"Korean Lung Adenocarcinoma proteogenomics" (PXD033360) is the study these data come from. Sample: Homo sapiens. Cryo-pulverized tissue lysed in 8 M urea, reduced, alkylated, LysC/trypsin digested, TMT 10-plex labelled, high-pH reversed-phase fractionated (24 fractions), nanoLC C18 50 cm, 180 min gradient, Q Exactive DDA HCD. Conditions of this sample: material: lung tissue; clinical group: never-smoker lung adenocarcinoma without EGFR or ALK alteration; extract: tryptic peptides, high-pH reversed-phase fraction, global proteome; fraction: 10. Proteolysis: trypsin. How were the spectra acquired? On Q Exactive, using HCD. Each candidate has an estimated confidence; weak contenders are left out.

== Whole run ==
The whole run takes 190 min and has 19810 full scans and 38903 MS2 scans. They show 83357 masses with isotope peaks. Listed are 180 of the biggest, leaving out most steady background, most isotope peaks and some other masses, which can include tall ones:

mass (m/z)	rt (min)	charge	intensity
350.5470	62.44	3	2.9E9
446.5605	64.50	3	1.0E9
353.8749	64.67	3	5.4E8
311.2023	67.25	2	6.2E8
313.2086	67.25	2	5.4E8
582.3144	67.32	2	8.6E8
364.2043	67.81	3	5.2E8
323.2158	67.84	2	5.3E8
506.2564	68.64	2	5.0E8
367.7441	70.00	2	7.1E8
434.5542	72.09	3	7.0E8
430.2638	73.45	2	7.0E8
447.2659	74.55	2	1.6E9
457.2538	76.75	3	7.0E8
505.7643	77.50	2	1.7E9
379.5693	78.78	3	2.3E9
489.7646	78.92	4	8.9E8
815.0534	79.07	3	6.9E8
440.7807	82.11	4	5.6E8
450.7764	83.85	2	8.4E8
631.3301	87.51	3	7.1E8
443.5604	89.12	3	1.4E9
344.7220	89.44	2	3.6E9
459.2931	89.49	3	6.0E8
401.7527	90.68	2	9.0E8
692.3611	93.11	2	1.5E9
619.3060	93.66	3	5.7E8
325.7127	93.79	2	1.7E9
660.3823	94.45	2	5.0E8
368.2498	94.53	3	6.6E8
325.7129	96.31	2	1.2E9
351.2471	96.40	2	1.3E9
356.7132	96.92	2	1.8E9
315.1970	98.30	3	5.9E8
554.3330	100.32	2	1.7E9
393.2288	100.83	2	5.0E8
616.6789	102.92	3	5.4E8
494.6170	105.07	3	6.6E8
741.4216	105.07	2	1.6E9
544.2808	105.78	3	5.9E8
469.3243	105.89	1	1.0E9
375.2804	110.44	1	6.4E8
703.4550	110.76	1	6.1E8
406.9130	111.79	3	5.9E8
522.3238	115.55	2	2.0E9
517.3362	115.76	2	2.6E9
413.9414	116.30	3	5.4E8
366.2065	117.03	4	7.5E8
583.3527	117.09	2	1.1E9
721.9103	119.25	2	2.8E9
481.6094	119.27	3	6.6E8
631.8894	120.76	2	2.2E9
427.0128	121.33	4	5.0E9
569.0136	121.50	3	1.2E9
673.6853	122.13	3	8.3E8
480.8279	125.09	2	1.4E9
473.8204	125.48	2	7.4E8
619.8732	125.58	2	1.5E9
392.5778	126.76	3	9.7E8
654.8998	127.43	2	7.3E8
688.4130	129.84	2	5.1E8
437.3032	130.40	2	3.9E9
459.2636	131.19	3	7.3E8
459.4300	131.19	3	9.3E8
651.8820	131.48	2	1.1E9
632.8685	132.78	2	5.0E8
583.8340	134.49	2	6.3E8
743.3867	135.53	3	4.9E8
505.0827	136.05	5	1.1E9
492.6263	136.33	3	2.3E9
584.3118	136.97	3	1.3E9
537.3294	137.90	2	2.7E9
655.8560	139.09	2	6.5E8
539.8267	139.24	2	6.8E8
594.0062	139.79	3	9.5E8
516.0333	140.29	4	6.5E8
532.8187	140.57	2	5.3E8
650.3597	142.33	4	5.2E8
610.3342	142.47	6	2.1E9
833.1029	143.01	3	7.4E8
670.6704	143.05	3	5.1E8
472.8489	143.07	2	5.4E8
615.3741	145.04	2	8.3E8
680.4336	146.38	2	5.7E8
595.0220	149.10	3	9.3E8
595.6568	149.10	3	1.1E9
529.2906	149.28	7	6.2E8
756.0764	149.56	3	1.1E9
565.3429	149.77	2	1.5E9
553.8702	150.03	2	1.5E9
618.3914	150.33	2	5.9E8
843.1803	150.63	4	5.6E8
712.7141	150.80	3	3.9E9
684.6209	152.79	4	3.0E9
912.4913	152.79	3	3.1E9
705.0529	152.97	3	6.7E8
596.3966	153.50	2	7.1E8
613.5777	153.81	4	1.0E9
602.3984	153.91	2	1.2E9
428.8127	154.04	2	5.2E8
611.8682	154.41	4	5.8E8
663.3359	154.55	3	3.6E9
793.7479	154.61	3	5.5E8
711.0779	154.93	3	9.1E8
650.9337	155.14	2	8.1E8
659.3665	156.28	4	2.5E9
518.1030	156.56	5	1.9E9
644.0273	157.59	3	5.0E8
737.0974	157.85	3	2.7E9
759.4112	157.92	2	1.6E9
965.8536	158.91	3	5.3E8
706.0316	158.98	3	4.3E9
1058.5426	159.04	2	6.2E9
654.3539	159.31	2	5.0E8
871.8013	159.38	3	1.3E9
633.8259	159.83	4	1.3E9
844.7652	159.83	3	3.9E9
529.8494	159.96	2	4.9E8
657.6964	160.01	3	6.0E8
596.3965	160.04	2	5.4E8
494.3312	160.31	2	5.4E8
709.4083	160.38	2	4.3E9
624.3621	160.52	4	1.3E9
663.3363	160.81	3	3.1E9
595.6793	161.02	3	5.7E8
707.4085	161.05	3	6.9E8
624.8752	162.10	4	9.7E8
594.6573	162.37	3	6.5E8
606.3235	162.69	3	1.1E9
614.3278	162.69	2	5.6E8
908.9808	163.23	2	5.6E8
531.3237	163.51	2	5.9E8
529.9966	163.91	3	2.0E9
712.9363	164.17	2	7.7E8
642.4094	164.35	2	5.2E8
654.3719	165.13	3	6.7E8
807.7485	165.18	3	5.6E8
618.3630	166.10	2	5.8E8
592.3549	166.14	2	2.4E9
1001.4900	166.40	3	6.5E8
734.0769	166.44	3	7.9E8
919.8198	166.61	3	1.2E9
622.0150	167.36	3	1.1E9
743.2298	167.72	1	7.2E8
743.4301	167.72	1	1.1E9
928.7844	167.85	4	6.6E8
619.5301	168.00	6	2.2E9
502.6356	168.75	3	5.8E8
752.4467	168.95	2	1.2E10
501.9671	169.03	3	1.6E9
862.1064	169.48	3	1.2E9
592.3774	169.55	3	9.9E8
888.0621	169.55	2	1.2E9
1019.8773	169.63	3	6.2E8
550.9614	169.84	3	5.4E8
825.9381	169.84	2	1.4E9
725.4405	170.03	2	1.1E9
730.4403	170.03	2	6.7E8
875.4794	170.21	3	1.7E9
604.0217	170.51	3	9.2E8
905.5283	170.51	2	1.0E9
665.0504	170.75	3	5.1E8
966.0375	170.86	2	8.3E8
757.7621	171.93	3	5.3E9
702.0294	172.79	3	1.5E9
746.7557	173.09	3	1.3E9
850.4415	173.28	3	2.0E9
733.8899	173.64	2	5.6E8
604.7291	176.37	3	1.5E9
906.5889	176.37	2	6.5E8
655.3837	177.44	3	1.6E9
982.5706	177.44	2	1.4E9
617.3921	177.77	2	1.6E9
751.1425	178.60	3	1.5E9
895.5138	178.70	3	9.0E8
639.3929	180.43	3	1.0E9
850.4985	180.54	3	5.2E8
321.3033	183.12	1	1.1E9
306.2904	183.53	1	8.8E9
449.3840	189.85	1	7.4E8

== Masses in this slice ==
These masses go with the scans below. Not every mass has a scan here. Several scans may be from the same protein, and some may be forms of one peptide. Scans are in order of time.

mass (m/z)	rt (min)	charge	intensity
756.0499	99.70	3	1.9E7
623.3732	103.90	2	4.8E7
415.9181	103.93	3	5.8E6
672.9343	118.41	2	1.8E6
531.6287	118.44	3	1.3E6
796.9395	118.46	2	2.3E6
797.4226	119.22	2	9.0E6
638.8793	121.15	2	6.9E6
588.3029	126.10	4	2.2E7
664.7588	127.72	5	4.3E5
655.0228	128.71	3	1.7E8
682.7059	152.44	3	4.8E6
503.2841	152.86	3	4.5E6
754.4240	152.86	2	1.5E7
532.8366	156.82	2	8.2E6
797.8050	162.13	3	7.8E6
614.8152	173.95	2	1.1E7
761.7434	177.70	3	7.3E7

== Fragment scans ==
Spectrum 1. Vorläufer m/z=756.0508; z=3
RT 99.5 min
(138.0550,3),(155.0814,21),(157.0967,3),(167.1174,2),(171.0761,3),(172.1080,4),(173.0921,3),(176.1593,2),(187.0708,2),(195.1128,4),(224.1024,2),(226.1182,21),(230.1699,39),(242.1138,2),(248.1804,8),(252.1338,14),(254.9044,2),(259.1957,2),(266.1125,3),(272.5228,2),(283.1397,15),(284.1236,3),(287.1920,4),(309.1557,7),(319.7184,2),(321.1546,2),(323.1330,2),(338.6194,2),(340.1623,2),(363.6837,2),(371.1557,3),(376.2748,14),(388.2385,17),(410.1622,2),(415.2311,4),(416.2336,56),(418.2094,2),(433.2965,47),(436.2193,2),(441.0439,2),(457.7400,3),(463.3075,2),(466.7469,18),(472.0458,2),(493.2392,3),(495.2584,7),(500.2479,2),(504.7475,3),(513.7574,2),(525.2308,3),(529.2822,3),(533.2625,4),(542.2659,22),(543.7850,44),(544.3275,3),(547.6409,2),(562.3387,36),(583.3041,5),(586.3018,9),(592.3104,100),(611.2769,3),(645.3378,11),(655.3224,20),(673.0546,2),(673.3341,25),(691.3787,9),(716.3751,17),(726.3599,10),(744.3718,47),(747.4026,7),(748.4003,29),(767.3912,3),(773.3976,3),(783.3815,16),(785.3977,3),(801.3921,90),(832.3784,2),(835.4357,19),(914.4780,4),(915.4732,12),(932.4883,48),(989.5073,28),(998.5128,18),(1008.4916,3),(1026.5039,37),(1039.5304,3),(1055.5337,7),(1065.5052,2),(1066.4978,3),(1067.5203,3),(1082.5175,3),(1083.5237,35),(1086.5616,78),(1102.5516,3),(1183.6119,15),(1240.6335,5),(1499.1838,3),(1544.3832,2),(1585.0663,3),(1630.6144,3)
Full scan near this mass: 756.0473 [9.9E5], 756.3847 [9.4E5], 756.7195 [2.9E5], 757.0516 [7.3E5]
Fragment ions: y1 (376.2748); y2 (433.2965); y3 (562.3387); y4 (691.3787); y5 (748.4003); y6 (835.4357); y7 (932.4883); y7++ (466.7469); y8 (989.5073); y8++ (495.2584); y9 (1086.5616); y9++ (543.7850); y10 (1183.6119); y10++ (592.3104); y11 (1240.6335); b1 (287.1920); b2 (416.2336); b3 (529.2822); b4 (586.3018); b5 (673.3341); b6 (744.3718); b7 (801.3921); b9 (1026.5039); b10 (1083.5237); y3-H2O (544.3275); y7-H2O (914.4780); y7-H2O++ (457.7400); y10-H2O++ (583.3041); b5-H2O (655.3224); b6-H2O (726.3599); b7-H2O (783.3815); b9-H2O (1008.4916); b10-H2O (1065.5052); b10-NH3 (1066.4978); a1 (259.1957); a2 (388.2385); a5 (645.3378); a6 (716.3751); a7 (773.3976); a9 (998.5128); a10 (1055.5337); GP internal (155.0814); PP-CO internal (167.1174); P[Oxidation]G internal (171.0761); GE internal (187.0708); PP internal (195.1128); GPS-H2O internal (224.1024); PQ internal (226.1182); GPS internal (242.1138); GPP internal (252.1338); GPQ internal (283.1397); GPPG internal (309.1557); GPQG internal (340.1623); PSGE internal (371.1557); PPGPS internal (436.2193); PPGPSG internal (493.2392); PGPSGE internal (525.2308); tag ion (230.1699)
Best candidate: [TMT6plex]-GEP[Oxidation]GSAGPQGPPGPSGEEGK[TMT6plex]
Reliability: very likely, 90%
Not ruled out: none found

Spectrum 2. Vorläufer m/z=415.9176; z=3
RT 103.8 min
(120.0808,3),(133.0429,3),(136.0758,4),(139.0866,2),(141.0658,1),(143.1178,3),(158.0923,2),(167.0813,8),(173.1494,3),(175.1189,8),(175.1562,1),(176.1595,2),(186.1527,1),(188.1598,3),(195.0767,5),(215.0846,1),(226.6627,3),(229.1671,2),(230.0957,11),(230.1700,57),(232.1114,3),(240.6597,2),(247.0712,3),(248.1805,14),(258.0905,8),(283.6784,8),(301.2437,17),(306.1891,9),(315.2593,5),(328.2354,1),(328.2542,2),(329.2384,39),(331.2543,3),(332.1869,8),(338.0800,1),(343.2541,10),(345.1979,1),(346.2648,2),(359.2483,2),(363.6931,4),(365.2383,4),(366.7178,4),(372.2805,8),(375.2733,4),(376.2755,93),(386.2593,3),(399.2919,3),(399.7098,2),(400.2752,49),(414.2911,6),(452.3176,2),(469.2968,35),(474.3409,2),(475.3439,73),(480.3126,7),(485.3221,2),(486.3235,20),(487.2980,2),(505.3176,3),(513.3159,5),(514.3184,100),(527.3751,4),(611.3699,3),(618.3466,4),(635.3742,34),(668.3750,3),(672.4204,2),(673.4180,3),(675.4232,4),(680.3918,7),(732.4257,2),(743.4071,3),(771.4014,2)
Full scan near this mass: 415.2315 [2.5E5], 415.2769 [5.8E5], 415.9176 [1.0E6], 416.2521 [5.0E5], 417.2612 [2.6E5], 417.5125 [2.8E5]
Fragment ions: y1 (376.2755); y2 (475.3439); y3 (635.3742); y4 (732.4257); y4++ (366.7178); b1 (329.2384); b2 (400.2752); b3 (514.3184); b4 (611.3699); b5 (771.4014); y1-NH3 (359.2483); y3-NH3 (618.3466); a1 (301.2437); a2 (372.2805); a3 (486.3235); a5 (743.4071); PC[Carbamidomethyl]-CO internal (230.0957); PC[Carbamidomethyl] internal (258.0905); immonium C(cam) (133.0429); tag ion (230.1700)
Best candidate: [TMT6plex]-VANPC[Carbamidomethyl]VK[TMT6plex]
Reliability: near certain, 99%
Not ruled out: none found

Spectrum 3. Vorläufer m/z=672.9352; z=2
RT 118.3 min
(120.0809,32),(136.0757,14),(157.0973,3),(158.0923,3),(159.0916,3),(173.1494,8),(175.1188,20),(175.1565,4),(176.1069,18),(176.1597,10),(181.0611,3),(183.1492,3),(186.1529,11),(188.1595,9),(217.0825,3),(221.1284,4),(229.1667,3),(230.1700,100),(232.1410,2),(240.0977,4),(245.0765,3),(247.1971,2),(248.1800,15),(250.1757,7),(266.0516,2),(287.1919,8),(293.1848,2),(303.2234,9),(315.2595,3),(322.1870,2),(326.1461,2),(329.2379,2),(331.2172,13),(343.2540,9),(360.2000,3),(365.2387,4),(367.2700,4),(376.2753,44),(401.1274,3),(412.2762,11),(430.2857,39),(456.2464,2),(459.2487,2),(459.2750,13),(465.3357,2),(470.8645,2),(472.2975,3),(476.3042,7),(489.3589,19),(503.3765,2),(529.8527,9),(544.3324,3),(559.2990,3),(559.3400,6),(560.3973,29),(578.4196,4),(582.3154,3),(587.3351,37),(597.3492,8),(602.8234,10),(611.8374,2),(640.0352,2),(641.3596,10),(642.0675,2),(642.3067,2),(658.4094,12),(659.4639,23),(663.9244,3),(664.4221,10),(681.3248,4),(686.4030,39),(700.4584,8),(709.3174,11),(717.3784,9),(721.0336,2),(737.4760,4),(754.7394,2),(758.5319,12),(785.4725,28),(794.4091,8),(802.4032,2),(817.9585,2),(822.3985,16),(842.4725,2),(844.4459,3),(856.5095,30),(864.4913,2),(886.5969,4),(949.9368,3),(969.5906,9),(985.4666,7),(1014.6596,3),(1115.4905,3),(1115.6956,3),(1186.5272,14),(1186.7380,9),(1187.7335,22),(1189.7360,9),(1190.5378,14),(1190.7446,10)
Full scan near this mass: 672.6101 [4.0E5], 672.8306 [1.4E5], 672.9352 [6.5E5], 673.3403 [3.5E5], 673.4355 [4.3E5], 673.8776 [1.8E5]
Fragment ions: y1 (376.2753); y2 (489.3589); y3 (560.3973); y4 (659.4639); y5 (758.5319); y6 (886.5969); y7 (1014.6596); b1 (331.2172); b2 (459.2750); b3 (587.3351); b4 (686.4030); b5 (785.4725); b6 (856.5095); b7 (969.5906); a1 (303.2234); a3 (559.3400); a4 (658.4094); precursor-H2O++ (663.9244); precursor-NH3++ (664.4221); tag ion (230.1700)
Best candidate: [TMT6plex]-TQQVVAIK[TMT6plex]
Reliability: near certain, 99%
Not ruled out: none found

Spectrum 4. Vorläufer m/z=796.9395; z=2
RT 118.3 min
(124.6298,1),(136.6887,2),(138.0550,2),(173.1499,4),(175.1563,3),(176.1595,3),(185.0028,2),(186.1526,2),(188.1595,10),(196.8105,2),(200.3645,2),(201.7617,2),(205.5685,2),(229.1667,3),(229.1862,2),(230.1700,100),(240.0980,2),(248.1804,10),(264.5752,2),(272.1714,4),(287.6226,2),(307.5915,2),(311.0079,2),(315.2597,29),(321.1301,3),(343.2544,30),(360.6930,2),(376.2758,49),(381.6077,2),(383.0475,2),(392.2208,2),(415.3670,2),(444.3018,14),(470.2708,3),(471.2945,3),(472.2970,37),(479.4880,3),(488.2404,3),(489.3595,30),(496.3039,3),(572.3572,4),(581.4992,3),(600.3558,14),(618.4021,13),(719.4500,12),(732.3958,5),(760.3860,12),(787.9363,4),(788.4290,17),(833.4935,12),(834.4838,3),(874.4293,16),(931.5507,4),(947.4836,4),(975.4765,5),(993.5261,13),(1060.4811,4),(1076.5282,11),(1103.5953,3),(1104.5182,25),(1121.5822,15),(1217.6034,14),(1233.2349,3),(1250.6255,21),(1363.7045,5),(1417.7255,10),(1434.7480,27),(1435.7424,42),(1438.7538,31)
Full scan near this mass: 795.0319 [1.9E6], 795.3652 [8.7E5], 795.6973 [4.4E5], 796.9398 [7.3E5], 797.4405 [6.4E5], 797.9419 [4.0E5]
Fragment ions: y1 (376.2758); y2 (489.3595); y3 (618.4021); y4 (719.4500); y5 (833.4935); y6 (993.5261); y7 (1121.5822); y8 (1250.6255); b1 (343.2544); b2 (472.2970); b3 (600.3558); b4 (760.3860); b5 (874.4293); b6 (975.4765); b7 (1104.5182); b8 (1217.6034); a1 (315.2597); a2 (444.3018); a3 (572.3572); a4 (732.3958); a6 (947.4836); a7 (1076.5282); precursor-H2O++ (787.9363); precursor-NH3++ (788.4290); tag ion (230.1700)
Best candidate: [TMT6plex]-LEQC[Carbamidomethyl]NTELK[TMT6plex]
Reliability: near certain, 99%
Not ruled out: none found

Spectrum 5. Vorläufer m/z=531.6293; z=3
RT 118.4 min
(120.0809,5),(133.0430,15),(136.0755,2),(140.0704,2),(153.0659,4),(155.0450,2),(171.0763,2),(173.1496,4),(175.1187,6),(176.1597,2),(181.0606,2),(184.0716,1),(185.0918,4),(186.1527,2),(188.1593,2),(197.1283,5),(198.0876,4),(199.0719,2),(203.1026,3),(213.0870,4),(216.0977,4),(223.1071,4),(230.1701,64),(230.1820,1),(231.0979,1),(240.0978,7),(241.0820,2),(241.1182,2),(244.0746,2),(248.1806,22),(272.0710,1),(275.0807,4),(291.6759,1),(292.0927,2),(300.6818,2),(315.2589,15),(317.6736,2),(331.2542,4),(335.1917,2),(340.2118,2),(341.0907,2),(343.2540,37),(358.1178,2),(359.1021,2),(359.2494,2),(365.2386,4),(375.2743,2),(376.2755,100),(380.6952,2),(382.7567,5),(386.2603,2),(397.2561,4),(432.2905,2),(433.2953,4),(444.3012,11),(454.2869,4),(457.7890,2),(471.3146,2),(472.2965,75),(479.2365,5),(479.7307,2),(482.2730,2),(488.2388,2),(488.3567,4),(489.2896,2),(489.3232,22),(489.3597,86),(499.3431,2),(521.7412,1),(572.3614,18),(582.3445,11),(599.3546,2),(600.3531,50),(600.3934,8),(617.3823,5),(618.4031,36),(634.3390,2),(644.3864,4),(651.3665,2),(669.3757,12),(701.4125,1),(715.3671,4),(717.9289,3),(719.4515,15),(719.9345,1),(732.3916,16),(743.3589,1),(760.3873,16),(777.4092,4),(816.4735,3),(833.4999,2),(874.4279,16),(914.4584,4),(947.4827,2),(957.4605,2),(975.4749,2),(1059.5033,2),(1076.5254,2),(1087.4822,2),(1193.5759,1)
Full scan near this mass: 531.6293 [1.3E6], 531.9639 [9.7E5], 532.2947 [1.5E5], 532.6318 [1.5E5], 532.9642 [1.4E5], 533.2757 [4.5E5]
Same neutral mass as scan 4, in a different charge state and at about the same time. Shared peaks include scan 4's b4, b5, b6, y1, y2, y3, y4 and y5.
Fragment ions: y1 (376.2755); y2 (489.3597); y3 (618.4031); y4 (719.4515); y5 (833.4999); b1 (343.2540); b2 (472.2965); b3 (600.3531); b4 (760.3873); b5 (874.4279); b6 (975.4749); y1-NH3 (359.2494); y3-H2O (600.3934); y5-NH3 (816.4735); b2-H2O (454.2869); b3-H2O (582.3445); b4-NH3 (743.3589); b6-H2O (957.4605); b7-NH3 (1087.4822); a1 (315.2589); a2 (444.3012); a3 (572.3614); a4 (732.3916); a6 (947.4827); NT-H2O internal (198.0876); TE-CO internal (203.1026); TE-H2O internal (213.0870); NT internal (216.0977); TE internal (231.0979); C[Carbamidomethyl]N internal (275.0807); immonium C(cam) (133.0430); tag ion (230.1701)
Best candidate: [TMT6plex]-LEQC[Carbamidomethyl]NTELK[TMT6plex]
Reliability: near certain, 99%
Not ruled out: none found

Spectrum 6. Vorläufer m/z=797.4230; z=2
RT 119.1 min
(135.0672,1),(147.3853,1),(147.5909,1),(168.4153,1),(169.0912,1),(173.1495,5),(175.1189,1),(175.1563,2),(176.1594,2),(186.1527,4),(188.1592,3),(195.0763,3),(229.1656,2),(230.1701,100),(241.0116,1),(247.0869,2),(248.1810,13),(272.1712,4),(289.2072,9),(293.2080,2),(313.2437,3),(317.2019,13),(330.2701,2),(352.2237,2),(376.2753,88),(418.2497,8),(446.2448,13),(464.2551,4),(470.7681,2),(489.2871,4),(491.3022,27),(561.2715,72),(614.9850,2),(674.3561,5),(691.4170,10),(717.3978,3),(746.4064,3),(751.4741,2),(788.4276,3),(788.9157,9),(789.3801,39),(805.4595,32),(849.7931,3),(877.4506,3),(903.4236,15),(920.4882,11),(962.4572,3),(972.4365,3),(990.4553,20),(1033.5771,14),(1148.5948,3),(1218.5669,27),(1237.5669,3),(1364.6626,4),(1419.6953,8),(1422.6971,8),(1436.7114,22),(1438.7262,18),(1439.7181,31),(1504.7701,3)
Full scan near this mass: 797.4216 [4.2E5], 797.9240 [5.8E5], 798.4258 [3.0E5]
Fragment ions: y1 (376.2753); y2 (491.3022); y4 (691.4170); y5 (805.4595); y6 (920.4882); y7 (1033.5771); y8 (1148.5948); b1 (317.2019); b2 (446.2448); b3 (561.2715); b4 (674.3561); b5 (789.3801); b6 (903.4236); b7 (990.4553); b9 (1218.5669); a1 (289.2072); a2 (418.2497); a7 (962.4572); precursor-NH3++ (788.9157); tag ion (230.1701)
Best candidate: [TMT6plex]-SEDLDNSIDK[TMT6plex]
Reliability: near certain, 99%
Not ruled out: none found

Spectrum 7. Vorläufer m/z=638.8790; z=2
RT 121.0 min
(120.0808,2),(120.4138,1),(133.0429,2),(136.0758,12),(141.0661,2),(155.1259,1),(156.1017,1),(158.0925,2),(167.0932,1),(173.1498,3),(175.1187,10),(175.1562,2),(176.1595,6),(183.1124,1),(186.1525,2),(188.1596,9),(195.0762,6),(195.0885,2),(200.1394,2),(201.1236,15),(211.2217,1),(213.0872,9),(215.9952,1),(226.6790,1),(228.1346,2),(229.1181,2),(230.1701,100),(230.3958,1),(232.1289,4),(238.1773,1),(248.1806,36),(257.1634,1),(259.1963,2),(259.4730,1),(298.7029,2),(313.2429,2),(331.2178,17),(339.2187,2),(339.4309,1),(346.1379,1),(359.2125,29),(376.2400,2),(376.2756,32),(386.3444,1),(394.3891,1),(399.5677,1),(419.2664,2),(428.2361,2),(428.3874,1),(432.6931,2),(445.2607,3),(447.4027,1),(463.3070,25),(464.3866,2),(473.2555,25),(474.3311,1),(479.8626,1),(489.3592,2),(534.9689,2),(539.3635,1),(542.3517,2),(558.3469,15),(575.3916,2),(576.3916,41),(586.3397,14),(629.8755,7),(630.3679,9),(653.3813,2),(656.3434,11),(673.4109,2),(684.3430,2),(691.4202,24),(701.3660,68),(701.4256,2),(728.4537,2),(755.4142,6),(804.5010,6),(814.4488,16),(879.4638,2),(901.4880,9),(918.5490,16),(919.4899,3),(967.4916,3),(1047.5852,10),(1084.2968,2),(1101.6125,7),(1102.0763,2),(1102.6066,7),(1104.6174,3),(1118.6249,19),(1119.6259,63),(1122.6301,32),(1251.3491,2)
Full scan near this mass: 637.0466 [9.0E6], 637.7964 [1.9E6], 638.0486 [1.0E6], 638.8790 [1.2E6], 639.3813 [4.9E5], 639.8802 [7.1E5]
Fragment ions: y1 (376.2756); y2 (463.3070); y3 (576.3916); y4 (691.4202); y5 (804.5010); y6 (918.5490); b1 (359.2125); b2 (473.2555); b3 (586.3397); b4 (701.3660); b5 (814.4488); b6 (901.4880); y4-H2O (673.4109); b4-NH3 (684.3430); a1 (331.2178); a2 (445.2607); a3 (558.3469); precursor-H2O++ (629.8755); precursor-NH3++ (630.3679); IS-H2O internal (183.1124); NL-CO internal (200.1394); IS internal (201.1236); NL internal (228.1346); LD internal (229.1181); tag ion (230.1701)
Best candidate: [TMT6plex]-ENLDISK[TMT6plex]
Reliability: likely, 75%
Not ruled out: [TMT6plex]-ENIDLSK[TMT6plex] (long shot, 10%); [TMT6plex]-ENLDLSK[TMT6plex] (long shot, 10%)

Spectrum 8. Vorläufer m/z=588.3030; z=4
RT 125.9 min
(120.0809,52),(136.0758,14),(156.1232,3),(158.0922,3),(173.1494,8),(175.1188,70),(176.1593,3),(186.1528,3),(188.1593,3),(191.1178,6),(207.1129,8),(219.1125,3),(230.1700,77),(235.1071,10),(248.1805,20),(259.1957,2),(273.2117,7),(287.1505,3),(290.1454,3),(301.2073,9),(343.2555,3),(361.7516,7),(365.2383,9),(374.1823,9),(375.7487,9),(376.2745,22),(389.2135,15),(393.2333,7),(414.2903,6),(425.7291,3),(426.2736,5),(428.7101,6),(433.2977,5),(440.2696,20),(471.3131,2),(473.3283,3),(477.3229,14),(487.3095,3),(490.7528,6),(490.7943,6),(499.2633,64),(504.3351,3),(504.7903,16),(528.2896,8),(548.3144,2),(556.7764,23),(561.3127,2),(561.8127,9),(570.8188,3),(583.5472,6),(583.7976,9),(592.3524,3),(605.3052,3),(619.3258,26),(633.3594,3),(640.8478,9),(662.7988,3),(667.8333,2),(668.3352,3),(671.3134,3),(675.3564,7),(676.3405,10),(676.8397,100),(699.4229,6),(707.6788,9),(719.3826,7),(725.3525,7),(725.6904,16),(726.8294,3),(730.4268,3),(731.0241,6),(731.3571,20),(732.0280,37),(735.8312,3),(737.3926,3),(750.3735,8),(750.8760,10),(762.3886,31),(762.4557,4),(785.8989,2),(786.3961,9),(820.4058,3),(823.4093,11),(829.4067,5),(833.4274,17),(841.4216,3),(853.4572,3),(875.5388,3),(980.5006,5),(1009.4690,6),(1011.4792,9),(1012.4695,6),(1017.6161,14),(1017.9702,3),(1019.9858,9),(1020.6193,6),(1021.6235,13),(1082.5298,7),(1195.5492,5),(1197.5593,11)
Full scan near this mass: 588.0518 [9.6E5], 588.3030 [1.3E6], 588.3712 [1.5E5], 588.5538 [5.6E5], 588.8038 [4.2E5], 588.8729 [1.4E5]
Fragment ions: y1 (175.1188); y2 (290.1454); y3 (389.2135); y7++ (425.7291); y8++ (499.2633); y9++ (556.7764); y11++ (671.3134); y12++ (735.8312); b1 (393.2333); b2++ (375.7487); b3++ (440.2696); b4++ (504.7903); b5++ (561.8127); b6++ (619.3258); b7++ (676.8397); b8++ (750.3735); b9++ (785.8989); b10++ (829.4067); b14+++ (725.6904); y1-NH3 (158.0922); y4-NH3 (528.2896); y5-NH3 (675.3564); y6-NH3 (762.3886); y7-NH3 (833.4274); y8-NH3 (980.5006); y8-NH3++ (490.7528); y11-NH3++ (662.7988); y12-H2O++ (726.8294); b7-H2O++ (667.8333); b10-H2O++ (820.4058); a1 (365.2383); precursor-H2O++++ (583.5472); precursor-NH3++++ (583.7976); FA-CO internal (191.1178); SF-CO internal (207.1129); FA internal (219.1125); SF internal (235.1071); K[TMT6plex]E internal (487.3095); immonium F (120.0809); immonium Y (136.0758); tag ion (230.1700); b7-H2O++ M+1 (668.3352); b8++ M+1 (750.8760); b9++ M+1 (786.3961)
Best candidate: [TMT6plex]-YK[TMT6plex]EENDDFASFRVDR as its M+1 isotope
Reliability: near certain, 99%
Not ruled out: none found

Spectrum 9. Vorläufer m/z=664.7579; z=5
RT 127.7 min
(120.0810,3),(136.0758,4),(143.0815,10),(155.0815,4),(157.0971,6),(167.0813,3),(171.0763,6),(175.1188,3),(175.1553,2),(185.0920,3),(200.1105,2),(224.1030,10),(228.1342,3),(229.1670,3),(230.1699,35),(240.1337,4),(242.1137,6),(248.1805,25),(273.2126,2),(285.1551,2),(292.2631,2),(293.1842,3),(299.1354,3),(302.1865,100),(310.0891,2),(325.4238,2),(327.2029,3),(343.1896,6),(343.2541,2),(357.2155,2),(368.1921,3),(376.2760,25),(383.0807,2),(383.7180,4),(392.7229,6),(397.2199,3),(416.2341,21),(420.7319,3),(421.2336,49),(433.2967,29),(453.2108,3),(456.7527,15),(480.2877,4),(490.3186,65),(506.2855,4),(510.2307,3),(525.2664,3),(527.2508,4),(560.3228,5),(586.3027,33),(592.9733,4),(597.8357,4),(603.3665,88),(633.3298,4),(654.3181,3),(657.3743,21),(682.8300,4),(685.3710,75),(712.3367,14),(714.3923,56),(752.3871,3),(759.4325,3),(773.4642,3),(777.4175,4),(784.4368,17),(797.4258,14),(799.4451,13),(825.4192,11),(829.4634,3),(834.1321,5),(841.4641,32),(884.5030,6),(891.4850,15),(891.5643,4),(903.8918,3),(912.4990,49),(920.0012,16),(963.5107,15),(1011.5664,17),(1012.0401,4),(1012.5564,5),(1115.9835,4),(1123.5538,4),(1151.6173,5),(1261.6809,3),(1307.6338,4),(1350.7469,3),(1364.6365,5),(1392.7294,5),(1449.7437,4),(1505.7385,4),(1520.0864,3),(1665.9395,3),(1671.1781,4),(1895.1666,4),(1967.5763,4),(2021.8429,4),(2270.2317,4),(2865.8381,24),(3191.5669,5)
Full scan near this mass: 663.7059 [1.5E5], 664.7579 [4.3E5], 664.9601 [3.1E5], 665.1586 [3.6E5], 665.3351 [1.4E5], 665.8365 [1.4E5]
Fragment ions: y1 (376.2760); y2 (433.2967); y3 (490.3186); y4 (603.3665); y4++ (302.1865); y6 (773.4642); y13++ (714.3923); y15++ (799.4451); y17++ (891.4850); y18++ (920.0012); y19++ (963.5107); y20++ (1012.0401); b2 (416.2341); b4 (586.3027); b5 (685.3710); b6 (784.4368); b7 (841.4641); b8 (912.4990); b9 (1011.5664); b11-H2O (1151.6173); a5 (657.3743); a8 (884.5030); AA internal (143.0815); GP internal (155.0815); GV internal (157.0971); PS-H2O internal (167.0813); P[Oxidation]G internal (171.0763); PS internal (185.0920); GPS-H2O internal (224.1030); VGA internal (228.1342); GPS internal (242.1137); GAVG internal (285.1551); GPSG internal (299.1354); VVGA internal (327.2029); PSGLP[Oxidation]G internal (525.2664); tag ion (230.1699)
Best candidate: [TMT6plex]-GEP[Oxidation]GVVGAVGTAGPSGPSGLP[Oxidation]GERGAAGIP[Oxidation]GGK[TMT6plex]
Reliability: likely, 75%
Not ruled out: none found

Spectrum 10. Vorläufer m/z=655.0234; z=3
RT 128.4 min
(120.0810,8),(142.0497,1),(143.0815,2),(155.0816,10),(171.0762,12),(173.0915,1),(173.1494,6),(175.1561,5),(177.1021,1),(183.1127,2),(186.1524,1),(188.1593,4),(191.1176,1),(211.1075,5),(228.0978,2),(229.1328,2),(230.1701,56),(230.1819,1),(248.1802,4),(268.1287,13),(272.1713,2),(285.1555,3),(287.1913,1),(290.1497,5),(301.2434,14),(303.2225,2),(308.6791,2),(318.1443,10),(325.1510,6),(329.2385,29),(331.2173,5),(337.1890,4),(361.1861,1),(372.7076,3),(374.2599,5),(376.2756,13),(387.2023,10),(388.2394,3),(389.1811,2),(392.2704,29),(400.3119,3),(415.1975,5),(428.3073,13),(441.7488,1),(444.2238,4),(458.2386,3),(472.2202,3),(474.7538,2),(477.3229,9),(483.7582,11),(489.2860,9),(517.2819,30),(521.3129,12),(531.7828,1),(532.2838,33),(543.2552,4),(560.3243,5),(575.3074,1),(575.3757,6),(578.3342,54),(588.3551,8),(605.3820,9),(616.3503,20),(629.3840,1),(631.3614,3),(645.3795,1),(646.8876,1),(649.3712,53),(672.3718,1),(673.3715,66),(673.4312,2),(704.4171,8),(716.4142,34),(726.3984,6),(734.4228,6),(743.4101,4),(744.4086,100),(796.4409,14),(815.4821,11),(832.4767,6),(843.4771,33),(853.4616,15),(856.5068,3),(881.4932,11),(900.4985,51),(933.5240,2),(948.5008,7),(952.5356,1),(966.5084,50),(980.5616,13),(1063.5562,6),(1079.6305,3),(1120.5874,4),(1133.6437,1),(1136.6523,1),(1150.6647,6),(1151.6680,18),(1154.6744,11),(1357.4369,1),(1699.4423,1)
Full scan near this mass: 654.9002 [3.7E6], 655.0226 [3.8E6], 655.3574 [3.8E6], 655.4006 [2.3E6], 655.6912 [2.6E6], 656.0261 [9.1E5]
Fragment ions: no assignments
Best candidate: not identified

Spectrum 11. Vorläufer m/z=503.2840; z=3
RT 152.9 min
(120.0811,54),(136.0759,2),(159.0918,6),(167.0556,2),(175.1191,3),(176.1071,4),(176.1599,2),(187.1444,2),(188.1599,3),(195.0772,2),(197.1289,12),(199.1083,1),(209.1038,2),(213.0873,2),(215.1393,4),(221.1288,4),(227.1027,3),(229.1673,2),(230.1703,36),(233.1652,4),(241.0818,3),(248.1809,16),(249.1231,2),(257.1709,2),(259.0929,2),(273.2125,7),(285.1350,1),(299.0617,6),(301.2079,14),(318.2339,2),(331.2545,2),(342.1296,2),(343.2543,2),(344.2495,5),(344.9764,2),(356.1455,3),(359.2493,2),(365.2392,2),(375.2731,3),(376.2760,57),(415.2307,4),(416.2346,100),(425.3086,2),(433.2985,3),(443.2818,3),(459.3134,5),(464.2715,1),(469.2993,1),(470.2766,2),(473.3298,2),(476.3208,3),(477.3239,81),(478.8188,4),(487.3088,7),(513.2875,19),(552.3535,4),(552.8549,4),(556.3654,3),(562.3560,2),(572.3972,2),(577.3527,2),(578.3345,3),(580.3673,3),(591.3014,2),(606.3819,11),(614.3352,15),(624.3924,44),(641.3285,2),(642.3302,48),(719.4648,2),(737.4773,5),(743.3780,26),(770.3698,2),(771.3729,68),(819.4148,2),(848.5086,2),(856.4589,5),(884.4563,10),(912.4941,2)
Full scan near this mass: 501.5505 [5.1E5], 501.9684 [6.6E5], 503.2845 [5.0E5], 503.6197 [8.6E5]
Fragment ions: y1 (376.2760); y2 (477.3239); y3 (624.3924); y4 (737.4773); b1 (301.2079); b2 (416.2346); b3 (513.2875); b4 (642.3302); b5 (771.3729); b6 (884.4563); y1-NH3 (359.2493); y2-H2O (459.3134); y3-H2O (606.3819); y4-H2O (719.4648); y5-H2O (848.5086); a1 (273.2125); a4 (614.3352); a5 (743.3780); a6 (856.4589); PE-CO internal (199.1083); DP internal (213.0873); FT-CO internal (221.1288); PE internal (227.1027); EE-H2O internal (241.0818); FT internal (249.1231); EE internal (259.0929); DPE internal (342.1296); PEE internal (356.1455); immonium F (120.0811); tag ion (230.1703)
Best candidate: [TMT6plex]-ADPEELFTK[TMT6plex]
Reliability: near certain, 99%
Not ruled out: none found

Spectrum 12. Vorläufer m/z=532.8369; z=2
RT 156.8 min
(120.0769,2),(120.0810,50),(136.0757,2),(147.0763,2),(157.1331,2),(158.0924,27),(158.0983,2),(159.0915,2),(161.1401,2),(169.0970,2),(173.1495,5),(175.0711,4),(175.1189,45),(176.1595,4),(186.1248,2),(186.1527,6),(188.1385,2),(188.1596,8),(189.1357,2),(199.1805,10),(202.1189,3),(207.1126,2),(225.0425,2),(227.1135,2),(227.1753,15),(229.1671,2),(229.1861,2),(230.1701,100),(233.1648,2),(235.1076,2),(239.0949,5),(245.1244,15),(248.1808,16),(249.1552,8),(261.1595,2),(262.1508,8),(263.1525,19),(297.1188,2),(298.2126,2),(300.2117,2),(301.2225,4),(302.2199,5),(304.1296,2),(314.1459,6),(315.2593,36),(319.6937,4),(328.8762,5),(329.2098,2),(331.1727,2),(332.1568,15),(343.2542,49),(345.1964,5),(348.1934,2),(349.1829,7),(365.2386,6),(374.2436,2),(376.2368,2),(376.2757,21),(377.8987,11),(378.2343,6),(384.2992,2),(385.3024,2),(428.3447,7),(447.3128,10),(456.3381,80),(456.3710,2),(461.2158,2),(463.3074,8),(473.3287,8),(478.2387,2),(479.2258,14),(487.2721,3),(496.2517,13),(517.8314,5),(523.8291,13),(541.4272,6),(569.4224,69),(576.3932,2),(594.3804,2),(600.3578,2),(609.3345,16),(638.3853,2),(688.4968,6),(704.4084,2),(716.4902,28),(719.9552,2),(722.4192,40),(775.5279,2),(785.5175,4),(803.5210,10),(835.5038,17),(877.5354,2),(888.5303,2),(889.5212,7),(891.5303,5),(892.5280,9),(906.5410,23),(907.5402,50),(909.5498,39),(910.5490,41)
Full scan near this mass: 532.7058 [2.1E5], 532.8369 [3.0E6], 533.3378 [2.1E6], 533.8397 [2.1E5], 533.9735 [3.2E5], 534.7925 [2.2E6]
Fragment ions: y1 (175.1189); y2 (262.1508); y3 (349.1829); y4 (496.2517); y5 (609.3345); y6 (722.4192); b1 (343.2542); b2 (456.3381); b3 (569.4224); b4 (716.4902); b5 (803.5210); y1-NH3 (158.0924); y2-NH3 (245.1244); y3-H2O (331.1727); y3-NH3 (332.1568); y4-H2O (478.2387); y4-NH3 (479.2258); y6-H2O (704.4084); b5-H2O (785.5175); a1 (315.2593); a2 (428.3447); a3 (541.4272); a4 (688.4968); a5 (775.5279); precursor-H2O++ (523.8291); SS-CO internal (147.0763); SS internal (175.0711); LI-CO internal (199.1805); FS-CO internal (207.1126); LI internal (227.1753); IF-CO internal (233.1648); FS internal (235.1076); IF internal (261.1595); IFS internal (348.1934); LIF internal (374.2436); immonium F (120.0810); tag ion (230.1701)
Best candidate: [TMT6plex]-ILIFSSR
Reliability: near certain, 99%
Not ruled out: none found

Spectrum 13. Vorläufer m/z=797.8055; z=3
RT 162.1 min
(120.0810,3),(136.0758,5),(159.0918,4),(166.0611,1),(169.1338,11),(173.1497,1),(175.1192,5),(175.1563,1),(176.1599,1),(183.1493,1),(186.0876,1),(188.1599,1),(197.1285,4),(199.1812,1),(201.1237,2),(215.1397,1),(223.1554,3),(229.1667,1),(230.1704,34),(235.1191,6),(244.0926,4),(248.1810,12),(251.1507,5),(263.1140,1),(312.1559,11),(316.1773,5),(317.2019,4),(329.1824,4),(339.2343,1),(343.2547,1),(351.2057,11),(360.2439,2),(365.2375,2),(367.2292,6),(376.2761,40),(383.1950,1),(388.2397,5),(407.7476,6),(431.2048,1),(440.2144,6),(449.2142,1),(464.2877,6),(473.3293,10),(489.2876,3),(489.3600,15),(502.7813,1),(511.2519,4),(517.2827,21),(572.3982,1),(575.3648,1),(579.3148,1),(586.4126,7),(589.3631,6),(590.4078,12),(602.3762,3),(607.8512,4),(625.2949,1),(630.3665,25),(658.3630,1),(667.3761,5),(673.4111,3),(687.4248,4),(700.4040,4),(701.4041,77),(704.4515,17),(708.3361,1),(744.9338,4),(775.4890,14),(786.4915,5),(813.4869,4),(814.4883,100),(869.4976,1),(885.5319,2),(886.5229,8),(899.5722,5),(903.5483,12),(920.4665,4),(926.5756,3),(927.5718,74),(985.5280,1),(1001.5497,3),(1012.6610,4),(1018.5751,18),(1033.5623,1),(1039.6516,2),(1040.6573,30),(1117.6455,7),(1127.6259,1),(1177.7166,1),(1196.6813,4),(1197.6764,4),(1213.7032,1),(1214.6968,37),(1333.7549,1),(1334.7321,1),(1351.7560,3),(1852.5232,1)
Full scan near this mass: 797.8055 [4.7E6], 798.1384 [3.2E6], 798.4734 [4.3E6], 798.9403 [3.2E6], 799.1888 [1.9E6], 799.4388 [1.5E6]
Fragment ions: y1 (376.2761); y2 (489.3600); y3 (590.4078); y4 (704.4515); y5 (775.4890); y6 (903.5483); y7 (1018.5751); y8 (1117.6455); y9 (1214.6968); y9++ (607.8512); y10 (1351.7560); b1 (317.2019); b2 (388.2397); b3 (517.2827); b4 (630.3665); b5 (701.4041); b6 (814.4883); b7 (927.5718); b8 (1040.6573); b9 (1177.7166); b9++ (589.3631); b11++ (687.4248); b12++ (744.9338); y3-H2O (572.3982); y6-H2O (885.5319); y6-NH3 (886.5229); y7-NH3 (1001.5497); y9-H2O (1196.6813); y9-NH3 (1197.6764); y10-H2O (1333.7549); y10-NH3 (1334.7321); y10-H2O++ (667.3761); a2 (360.2439); a3 (489.2876); a4 (602.3762); a5 (673.4111); a6 (786.4915); a7 (899.5722); a8 (1012.6610); PV-CO internal (169.1338); AN internal (186.0876); PV internal (197.1285); TL internal (215.1397); LH-CO internal (223.1554); HP internal (235.1191); DQ internal (244.0926); LH internal (251.1507); PVD internal (312.1559); NTL internal (329.1824); PVDQ internal (440.2144); HPVD internal (449.2142); PVDQA internal (511.2519); PVDQAN internal (625.2949); tag ion (230.1704)
Best candidate: [TMT6plex]-SAELALLLHPVDQANTLK[TMT6plex]
Reliability: near certain, 99%
Not ruled out: none found

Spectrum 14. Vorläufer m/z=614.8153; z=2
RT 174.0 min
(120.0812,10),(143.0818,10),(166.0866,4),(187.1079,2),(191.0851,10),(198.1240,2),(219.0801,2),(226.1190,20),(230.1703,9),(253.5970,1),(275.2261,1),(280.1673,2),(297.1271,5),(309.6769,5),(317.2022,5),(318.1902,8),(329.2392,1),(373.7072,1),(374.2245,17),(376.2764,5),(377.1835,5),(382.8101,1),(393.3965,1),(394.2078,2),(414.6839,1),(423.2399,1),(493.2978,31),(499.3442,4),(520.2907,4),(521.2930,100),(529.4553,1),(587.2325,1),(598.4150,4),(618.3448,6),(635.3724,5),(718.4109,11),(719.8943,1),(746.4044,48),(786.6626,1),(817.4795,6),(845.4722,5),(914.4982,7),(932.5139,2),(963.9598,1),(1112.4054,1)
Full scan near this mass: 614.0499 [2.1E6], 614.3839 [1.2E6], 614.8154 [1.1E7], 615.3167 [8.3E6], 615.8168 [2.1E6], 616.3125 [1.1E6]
Fragment ions: y1 (166.0866); y2 (297.1271); b1 (317.2022); b2 (374.2245); b3 (521.2930); b4 (618.3448); b5 (746.4044); b6 (845.4722); b7 (932.5139); b7-H2O (914.4982); a3 (493.2978); a5 (718.4109); a6 (817.4795); VS internal (187.1079); SM-CO internal (191.0851); PQ-CO internal (198.1240); SM internal (219.0801); PQ internal (226.1190); immonium F (120.0812); tag ion (230.1703)
Best candidate: [TMT6plex]-SGFPQVSMF
Reliability: near certain, 99%
Not ruled out: none found

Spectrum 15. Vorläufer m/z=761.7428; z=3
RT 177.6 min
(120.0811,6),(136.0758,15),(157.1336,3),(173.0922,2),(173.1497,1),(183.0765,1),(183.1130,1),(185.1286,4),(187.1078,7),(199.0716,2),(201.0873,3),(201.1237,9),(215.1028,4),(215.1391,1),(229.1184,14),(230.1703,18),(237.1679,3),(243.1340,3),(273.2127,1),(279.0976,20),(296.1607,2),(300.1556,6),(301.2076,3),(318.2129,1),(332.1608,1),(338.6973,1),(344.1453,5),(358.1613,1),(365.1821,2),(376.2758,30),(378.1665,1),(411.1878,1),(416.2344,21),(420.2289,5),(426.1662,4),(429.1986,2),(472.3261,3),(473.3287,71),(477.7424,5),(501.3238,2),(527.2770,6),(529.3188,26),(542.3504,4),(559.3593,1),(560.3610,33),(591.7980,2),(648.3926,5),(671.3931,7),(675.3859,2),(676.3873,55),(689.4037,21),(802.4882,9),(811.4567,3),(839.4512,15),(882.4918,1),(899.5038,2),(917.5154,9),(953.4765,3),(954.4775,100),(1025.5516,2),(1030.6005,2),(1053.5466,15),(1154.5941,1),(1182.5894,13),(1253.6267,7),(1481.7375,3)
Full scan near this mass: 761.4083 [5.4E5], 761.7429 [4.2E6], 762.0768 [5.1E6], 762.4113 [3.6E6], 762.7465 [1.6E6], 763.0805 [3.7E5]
Fragment ions: y1 (376.2758); y2 (473.3287); y2++ (237.1679); y3 (560.3610); y4 (689.4037); y5 (802.4882); y6 (917.5154); y7 (1030.6005); b1 (301.2076); b2 (416.2344); b3 (529.3188); b4 (676.3873); b5 (839.4512); b6 (954.4775); b7 (1053.5466); b8 (1182.5894); b9 (1253.6267); b11 (1481.7375); y3-H2O (542.3504); y4-H2O (671.3931); y6-H2O (899.5038); a1 (273.2127); a3 (501.3238); a4 (648.3926); a5 (811.4567); a7 (1025.5516); a8 (1154.5941); AL-CO internal (157.1336); EA-CO internal (173.0922); EA-H2O internal (183.0765); AL internal (185.1286); DV-CO internal (187.1078); EA internal (201.0873); DL-CO internal (201.1237); DV internal (215.1028); LE-CO internal (215.1391); DL internal (229.1184); LE internal (243.1340); YD internal (279.0976); VEA internal (300.1556); DVE internal (344.1453); DLE internal (358.1613); YDV internal (378.1665); FYD internal (426.1662); EALD internal (429.1986); immonium F (120.0811); immonium Y (136.0758); tag ion (230.1703)
Best candidate: [TMT6plex]-ADLFYDVEALDLESPK[TMT6plex]
Reliability: near certain, 99%
Not ruled out: none found

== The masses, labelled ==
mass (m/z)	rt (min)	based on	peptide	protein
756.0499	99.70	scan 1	[TMT6plex]-GEP[Oxidation]GSAGPQGPPGPSGEEGK[TMT6plex]	COL1A2
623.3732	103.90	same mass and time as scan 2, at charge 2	[TMT6plex]-VANPC[Carbamidomethyl]VK[TMT6plex]	SERPINC1
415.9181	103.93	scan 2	[TMT6plex]-VANPC[Carbamidomethyl]VK[TMT6plex]	SERPINC1
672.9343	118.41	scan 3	[TMT6plex]-TQQVVAIK[TMT6plex]	STK26
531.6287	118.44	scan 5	[TMT6plex]-LEQC[Carbamidomethyl]NTELK[TMT6plex]	SMC3
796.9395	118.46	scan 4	[TMT6plex]-LEQC[Carbamidomethyl]NTELK[TMT6plex]	SMC3
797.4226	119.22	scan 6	[TMT6plex]-SEDLDNSIDK[TMT6plex]	SMC3
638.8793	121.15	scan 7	[TMT6plex]-ENLDISK[TMT6plex] (I or L uncertain)	BLTP3B (or a close relative)
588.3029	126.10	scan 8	[TMT6plex]-YK[TMT6plex]EENDDFASFRVDR as its M+1 isotope	HRG
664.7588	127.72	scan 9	[TMT6plex]-GEP[Oxidation]GVVGAVGTAGPSGPSGLP[Oxidation]GERGAAGIP[Oxidation]GGK[TMT6plex] (uncertain)	COL1A2, if the peptide is right
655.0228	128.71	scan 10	unknown	-
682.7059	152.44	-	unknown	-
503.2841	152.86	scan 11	[TMT6plex]-ADPEELFTK[TMT6plex]	STK26 (or a close relative)
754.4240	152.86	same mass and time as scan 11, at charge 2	[TMT6plex]-ADPEELFTK[TMT6plex]	STK26 (or a close relative)
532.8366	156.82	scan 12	[TMT6plex]-ILIFSSR	BRIX1
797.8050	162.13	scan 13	[TMT6plex]-SAELALLLHPVDQANTLK[TMT6plex]	BLTP3B
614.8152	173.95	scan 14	[TMT6plex]-SGFPQVSMF	HRG
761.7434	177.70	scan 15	[TMT6plex]-ADLFYDVEALDLESPK[TMT6plex]	HRG

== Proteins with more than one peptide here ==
- Scans 3 and 11: 2 peptides of Serine/threonine-protein kinase 26 (STK26, Q9P289). These scans cover residues 18-26 and 46-53 of its 416 residues. 1 of the peptides could also come from a close relative.
- Scans 4, 5 and 6: 2 peptides of Structural maintenance of chromosomes protein 3 (SMC3, Q9UQE7). These scans cover residues 880-889 and 969-977 of its 1217 residues.
- Scans 7 and 13: 2 peptides of Bridge-like lipid transfer protein family member 3B (BLTP3B, A0JNW5). These scans cover residues 866-883 and 1061-1067 of its 1464 residues. 1 of the peptides could also come from a close relative.
- Scans 8, 14 and 15: 3 peptides of Histidine-rich glycoprotein (HRG, P04196). These scans cover residues 165-179, 220-235 and 510-518 of its 525 residues.